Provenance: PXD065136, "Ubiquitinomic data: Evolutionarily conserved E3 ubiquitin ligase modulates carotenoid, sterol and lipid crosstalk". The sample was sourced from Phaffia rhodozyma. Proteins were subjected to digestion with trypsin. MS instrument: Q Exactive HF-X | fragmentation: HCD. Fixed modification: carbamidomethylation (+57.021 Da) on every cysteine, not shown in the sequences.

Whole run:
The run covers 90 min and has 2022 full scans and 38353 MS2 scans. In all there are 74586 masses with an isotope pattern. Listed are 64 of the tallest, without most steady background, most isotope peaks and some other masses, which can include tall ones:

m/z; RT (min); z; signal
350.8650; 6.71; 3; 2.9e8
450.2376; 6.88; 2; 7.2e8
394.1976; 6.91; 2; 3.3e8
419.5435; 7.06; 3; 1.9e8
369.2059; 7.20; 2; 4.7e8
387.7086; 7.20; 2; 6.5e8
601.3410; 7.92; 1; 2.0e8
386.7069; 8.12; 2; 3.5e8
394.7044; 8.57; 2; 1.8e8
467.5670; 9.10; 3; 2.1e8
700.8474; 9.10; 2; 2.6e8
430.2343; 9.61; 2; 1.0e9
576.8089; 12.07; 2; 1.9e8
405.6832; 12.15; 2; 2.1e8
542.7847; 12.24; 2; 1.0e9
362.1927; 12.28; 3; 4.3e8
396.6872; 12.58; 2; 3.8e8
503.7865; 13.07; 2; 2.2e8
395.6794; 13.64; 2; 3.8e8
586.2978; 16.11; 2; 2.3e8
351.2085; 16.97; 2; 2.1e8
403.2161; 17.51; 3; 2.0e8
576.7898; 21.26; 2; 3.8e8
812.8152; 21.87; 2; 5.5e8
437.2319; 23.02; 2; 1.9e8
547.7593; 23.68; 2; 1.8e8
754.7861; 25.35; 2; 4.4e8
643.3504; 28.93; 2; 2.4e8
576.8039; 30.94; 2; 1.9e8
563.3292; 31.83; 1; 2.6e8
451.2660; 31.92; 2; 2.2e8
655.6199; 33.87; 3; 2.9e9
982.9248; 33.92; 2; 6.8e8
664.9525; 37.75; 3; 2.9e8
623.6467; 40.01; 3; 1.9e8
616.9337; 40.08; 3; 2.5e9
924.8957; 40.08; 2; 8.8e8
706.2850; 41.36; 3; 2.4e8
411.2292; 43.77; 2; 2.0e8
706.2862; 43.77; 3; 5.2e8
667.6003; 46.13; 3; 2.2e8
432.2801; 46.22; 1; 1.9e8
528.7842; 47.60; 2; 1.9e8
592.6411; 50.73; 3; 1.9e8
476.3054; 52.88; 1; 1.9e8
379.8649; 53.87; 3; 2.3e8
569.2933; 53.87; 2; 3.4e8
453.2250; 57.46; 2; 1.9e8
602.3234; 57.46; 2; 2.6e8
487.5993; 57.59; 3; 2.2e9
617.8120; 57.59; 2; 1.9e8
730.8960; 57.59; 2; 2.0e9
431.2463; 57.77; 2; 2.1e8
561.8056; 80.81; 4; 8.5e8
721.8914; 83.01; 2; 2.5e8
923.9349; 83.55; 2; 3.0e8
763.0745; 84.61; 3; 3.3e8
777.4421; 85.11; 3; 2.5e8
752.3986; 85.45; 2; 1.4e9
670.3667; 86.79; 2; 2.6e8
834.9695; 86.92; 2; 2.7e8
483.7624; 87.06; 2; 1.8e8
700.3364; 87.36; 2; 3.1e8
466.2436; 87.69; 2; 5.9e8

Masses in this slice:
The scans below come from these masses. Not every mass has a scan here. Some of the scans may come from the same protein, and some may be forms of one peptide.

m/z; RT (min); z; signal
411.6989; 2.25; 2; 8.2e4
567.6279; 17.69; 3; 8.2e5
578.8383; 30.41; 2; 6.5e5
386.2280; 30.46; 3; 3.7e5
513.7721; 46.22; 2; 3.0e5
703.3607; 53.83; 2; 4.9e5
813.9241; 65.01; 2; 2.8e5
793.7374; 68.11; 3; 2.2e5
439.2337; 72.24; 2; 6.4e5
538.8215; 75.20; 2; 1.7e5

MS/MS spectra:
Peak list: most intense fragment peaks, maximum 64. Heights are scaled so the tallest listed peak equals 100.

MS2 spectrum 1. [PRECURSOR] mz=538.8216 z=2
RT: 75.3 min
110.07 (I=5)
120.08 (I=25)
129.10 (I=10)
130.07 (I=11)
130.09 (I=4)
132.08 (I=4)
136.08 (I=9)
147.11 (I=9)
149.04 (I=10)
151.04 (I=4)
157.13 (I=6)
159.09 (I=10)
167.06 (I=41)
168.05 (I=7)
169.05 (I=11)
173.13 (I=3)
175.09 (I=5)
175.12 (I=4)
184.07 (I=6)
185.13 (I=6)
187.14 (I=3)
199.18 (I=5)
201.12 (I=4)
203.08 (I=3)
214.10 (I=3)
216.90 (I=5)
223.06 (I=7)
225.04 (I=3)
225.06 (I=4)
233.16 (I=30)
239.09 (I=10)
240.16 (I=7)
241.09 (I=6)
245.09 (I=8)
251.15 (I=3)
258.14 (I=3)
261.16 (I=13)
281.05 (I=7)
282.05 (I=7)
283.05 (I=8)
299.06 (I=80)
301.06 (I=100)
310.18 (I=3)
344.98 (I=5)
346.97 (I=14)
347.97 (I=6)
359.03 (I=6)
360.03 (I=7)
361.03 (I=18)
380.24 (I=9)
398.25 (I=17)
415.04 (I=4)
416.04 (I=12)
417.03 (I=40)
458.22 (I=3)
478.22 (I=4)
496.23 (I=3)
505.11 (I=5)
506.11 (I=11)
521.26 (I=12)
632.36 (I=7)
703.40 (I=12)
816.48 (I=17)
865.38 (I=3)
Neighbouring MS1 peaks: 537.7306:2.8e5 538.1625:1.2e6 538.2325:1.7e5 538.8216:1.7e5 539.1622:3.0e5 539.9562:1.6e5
Assigned peaks: 120.08 F immonium; 129.10 y1-H2O; 130.09 y1-NH3; 147.11 y1; 233.16 a2; 261.16 b2; 632.36 y6; 703.40 y7; 816.48 y8
Top candidate: FIIASGELVK
Match confidence: fairly confident
Other possibilities: none in contention

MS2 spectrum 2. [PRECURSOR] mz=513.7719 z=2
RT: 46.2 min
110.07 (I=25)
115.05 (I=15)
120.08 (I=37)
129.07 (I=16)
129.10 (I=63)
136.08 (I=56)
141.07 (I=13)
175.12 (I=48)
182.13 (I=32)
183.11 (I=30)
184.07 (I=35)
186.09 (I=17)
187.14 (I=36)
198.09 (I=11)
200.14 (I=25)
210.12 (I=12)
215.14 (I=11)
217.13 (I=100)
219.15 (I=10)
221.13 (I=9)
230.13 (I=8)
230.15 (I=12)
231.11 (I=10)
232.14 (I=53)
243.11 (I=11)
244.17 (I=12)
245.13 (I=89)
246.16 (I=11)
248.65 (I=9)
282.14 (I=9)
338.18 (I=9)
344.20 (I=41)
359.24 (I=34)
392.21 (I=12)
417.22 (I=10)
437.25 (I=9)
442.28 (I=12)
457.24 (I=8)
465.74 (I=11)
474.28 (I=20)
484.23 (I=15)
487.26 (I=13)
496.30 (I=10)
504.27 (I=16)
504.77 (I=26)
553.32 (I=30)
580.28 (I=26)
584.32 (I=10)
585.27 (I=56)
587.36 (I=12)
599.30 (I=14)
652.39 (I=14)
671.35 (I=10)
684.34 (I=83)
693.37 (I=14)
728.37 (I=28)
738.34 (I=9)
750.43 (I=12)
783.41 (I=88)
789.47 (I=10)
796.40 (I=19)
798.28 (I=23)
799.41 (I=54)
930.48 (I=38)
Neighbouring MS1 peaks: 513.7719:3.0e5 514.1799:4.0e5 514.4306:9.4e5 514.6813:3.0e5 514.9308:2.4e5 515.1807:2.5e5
Assigned peaks: 120.08 F immonium; 136.08 Y immonium; 175.12 y1; 200.14 a2; 210.12 b2-H2O; 282.14 b3-NH3; 338.18 y2; 437.25 y3; 504.77 precursor-H2O++; 584.32 y4; 671.35 y5; 728.37 y6; 799.41 y7
Top candidate: QVAGSFVYR
Match confidence: confident
Other possibilities: none in contention

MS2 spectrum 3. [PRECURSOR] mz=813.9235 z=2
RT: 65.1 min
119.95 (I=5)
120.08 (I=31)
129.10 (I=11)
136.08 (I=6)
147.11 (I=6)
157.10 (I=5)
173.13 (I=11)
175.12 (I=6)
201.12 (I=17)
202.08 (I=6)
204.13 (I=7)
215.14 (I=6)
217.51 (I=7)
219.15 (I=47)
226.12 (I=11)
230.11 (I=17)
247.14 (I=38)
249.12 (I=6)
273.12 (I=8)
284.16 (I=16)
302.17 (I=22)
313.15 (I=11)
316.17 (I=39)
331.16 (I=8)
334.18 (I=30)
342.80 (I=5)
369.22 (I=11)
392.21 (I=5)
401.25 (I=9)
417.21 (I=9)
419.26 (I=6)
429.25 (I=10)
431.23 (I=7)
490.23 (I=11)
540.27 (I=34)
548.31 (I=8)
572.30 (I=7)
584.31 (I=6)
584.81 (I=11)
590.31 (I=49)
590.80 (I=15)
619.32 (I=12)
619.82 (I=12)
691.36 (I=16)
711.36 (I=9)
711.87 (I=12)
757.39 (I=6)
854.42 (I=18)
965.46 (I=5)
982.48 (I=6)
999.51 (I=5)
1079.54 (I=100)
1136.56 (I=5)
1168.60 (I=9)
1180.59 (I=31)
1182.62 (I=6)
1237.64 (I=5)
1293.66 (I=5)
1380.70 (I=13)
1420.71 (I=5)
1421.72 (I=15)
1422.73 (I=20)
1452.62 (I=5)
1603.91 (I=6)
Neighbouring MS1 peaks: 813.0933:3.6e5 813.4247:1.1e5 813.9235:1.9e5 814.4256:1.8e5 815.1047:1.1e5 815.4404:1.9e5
Assigned peaks: 120.08 F immonium; 129.10 y1-H2O; 136.08 Y immonium; 147.11 y1; 173.13 int SI-CO; 201.12 int SI; 204.13 y2; 215.14 int IT; 219.15 a2; 226.12 int PQ; 247.14 b2; 284.16 int SIT-H2O; 302.17 int SIT; 316.17 b3-H2O; 334.18 b3; 392.21 y4; 429.25 b4-H2O; 490.23 int TPQY; 540.27 y10++; 548.31 b5; 572.30 y6-H2O; 590.31 y6; 590.80 y11++; 691.36 y7; 854.42 y8; 965.46 y9-NH3; 982.48 y9; 1079.54 y10; 1180.59 y11; 1293.66 y12; 1380.70 y13
Top candidate: FVSITPQYTPTTSGK
Match confidence: confident
Other possibilities: none in contention

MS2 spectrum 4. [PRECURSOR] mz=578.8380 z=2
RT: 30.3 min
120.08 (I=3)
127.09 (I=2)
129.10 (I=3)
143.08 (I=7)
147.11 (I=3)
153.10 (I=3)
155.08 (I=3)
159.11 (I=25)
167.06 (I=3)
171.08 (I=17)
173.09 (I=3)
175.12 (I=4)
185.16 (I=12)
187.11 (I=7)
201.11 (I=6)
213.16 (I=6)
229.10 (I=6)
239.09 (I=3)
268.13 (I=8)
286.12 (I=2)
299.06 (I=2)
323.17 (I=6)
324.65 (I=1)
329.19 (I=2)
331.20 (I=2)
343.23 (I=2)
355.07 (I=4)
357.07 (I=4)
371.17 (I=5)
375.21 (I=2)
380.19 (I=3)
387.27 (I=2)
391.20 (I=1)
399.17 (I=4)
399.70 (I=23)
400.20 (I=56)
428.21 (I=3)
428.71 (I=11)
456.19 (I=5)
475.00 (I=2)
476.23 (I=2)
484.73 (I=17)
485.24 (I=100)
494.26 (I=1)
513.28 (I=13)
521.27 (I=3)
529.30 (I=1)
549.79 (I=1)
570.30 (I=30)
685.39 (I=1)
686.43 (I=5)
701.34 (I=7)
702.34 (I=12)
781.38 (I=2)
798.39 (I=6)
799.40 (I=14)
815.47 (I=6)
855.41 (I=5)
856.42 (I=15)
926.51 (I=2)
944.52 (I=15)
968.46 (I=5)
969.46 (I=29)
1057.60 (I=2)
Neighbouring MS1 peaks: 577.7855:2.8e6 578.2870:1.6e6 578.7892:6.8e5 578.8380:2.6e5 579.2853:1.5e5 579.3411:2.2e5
Assigned peaks: 175.12 y1; 185.16 a2; 213.16 b2; 387.27 y3; 529.30 y8++; 686.43 y5; 815.47 y6; 926.51 y7-H2O; 944.52 y7; 1057.60 y8
Top candidate: VLEEGK[GG]VIR
Match confidence: fairly confident
Other possibilities: none in contention

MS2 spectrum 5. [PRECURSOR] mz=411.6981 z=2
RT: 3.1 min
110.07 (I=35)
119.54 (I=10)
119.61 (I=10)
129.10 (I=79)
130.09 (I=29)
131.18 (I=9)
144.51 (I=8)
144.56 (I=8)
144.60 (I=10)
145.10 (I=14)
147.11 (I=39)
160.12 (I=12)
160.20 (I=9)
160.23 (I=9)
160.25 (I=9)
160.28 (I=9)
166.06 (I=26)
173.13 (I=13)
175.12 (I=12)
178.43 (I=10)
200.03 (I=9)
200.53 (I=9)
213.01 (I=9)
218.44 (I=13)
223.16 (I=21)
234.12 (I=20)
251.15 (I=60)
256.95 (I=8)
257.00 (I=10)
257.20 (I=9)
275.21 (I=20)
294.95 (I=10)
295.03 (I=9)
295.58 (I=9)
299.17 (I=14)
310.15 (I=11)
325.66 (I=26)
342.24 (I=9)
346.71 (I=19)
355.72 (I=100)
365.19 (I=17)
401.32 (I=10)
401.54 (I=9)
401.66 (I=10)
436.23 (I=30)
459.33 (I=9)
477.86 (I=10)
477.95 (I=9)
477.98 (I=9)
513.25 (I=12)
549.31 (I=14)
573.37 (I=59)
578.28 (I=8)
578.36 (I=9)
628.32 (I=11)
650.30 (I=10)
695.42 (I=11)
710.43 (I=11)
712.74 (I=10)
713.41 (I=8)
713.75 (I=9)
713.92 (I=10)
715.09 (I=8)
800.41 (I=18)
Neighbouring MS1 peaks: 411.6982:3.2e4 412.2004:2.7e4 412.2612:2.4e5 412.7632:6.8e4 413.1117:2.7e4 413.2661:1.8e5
Assigned peaks: nothing assigned
Top candidate: unknown
Some peaks fit a peptide that may have been co-isolated: LHNALKK (2+), giving 147.11 y1; 251.15 b2; 275.21 y2; 365.19 b3; 436.23 b4; 459.33 y4; 549.31 b5; 573.37 y5; 710.43 y6

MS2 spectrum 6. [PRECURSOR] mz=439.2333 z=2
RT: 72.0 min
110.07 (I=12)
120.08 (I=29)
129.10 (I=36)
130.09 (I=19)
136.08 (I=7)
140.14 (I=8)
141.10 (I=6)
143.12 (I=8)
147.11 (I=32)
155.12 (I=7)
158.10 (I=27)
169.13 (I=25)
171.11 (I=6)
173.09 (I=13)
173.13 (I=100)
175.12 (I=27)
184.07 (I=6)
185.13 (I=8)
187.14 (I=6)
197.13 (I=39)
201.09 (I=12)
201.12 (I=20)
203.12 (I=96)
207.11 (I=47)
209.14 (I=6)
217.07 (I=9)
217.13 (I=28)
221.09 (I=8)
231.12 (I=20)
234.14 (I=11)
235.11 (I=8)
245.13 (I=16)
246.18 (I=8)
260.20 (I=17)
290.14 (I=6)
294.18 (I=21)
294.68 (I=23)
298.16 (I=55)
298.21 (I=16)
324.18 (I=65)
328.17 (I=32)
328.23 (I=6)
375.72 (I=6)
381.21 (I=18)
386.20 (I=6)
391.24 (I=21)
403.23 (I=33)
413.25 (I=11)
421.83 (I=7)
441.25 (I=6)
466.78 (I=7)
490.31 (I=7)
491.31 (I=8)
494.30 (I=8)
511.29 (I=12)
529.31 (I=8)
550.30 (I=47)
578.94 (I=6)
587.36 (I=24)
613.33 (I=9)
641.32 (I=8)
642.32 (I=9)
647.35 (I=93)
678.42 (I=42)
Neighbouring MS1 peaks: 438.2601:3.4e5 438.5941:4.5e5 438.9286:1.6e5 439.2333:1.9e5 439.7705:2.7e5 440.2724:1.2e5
Assigned peaks: 120.08 F immonium; 175.12 y1; 203.12 a2; 231.12 b2; 290.14 y2; 324.18 y5++; 328.17 b3; 386.20 y3-NH3; 403.23 y3; 550.30 y4; 647.35 y5
Top candidate: MVPFLDR
Match confidence: confident
Other possibilities: none in contention

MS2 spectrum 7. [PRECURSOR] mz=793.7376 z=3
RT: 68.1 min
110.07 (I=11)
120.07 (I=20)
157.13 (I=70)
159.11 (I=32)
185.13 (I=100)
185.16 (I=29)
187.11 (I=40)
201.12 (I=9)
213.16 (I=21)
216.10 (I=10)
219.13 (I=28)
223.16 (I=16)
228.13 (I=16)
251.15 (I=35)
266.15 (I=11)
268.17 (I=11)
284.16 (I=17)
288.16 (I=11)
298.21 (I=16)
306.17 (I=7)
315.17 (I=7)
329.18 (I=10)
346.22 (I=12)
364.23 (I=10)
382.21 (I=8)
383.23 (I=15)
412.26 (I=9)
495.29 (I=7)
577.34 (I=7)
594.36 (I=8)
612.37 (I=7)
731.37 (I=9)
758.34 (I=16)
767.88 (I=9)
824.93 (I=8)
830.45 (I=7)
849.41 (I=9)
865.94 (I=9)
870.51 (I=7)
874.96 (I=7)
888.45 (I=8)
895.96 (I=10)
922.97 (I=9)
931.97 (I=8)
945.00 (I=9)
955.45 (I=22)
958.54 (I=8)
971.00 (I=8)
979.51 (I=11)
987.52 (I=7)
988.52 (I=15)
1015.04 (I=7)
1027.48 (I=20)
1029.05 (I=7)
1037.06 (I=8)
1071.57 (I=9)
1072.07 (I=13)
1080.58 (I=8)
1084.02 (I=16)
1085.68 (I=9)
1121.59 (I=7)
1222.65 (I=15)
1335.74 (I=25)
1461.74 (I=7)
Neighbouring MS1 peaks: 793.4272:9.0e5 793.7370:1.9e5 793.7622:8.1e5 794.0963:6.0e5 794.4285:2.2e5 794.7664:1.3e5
Assigned peaks: 185.16 a2; 213.16 b2; 767.88 y14++; 830.45 y7; 849.41 y15++; 955.45 y17++; 1027.48 y19++; 1084.02 y20++
Top candidate: LVIGSPDYFGAGKEDGEGGK[GG]IR
Match confidence: fairly confident
Other possibilities: none in contention

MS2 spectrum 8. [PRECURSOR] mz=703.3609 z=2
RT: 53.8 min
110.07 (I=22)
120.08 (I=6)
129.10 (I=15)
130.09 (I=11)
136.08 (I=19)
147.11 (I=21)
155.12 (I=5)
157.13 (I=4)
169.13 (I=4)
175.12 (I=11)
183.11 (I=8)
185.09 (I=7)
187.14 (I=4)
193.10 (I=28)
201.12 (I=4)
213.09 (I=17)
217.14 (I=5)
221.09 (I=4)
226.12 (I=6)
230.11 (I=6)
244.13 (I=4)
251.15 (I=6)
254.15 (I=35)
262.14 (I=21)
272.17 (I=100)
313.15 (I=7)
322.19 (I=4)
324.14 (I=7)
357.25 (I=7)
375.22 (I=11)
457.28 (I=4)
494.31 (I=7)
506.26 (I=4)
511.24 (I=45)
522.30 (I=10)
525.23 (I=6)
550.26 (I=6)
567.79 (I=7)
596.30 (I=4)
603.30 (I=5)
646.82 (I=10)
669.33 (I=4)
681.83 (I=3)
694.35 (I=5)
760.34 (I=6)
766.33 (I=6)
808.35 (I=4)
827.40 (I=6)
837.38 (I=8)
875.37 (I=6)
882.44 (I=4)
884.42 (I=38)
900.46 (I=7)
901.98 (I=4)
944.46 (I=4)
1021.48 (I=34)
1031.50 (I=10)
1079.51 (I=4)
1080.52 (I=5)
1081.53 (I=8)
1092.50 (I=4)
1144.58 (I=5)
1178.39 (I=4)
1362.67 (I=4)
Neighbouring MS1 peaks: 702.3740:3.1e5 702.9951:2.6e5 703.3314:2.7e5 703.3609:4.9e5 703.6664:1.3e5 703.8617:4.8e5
Assigned peaks: 110.07 H immonium; 129.10 y1-H2O; 130.09 y1-NH3; 136.08 Y immonium; 147.11 y1; 183.11 b2-H2O; 201.12 b2; 244.13 y2-H2O; 251.15 int IH; 254.15 b3-H2O; 262.14 y2; 322.19 int AIH; 375.22 y3; 494.31 a5; 506.26 y4; 511.24 y9++; 522.30 b5; 567.79 y10++; 603.30 y11++; 646.82 y12++; 669.33 y5; 694.35 precursor-H2O++; 827.40 y7; 882.44 b9-H2O; 884.42 y8; 900.46 b9; 1021.48 y9; 1031.50 b10; 1144.58 b11
Top candidate: LSAIHGGTYMLDK
Match confidence: confident
Other possibilities: none in contention

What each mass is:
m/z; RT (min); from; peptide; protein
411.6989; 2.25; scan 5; not assigned; -
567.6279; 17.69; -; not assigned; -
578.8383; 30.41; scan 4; VLEEGK[GG]VIR; Rab GDP dissociation inhibitor (A0A0F7SEH3)
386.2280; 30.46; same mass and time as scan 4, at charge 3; VLEEGK[GG]VIR; Rab GDP dissociation inhibitor (A0A0F7SEH3)
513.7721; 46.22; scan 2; QVAGSFVYR; Rab GDP dissociation inhibitor (A0A0F7SEH3)
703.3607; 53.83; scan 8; LSAIHGGTYMLDK; Rab GDP dissociation inhibitor (A0A0F7SEH3)
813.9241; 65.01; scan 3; FVSITPQYTPTTSGK; Rab GDP dissociation inhibitor (A0A0F7SEH3)
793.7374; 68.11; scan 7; LVIGSPDYFGAGKEDGEGGK[GG]IR; Rab GDP dissociation inhibitor (A0A0F7SEH3)
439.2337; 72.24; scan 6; MVPFLDR; INT6
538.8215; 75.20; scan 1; FIIASGELVK; Rab GDP dissociation inhibitor (A0A0F7SEH3)

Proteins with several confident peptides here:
- Scans 1, 2, 3, 4, 7 and 8: 6 peptides of Rab GDP dissociation inhibitor (A0A0F7SEH3, Phaffia rhodozyma). These scans cover residues 79-88, 103-111, 240-252, 279-309 and 390-404 of its 452 residues.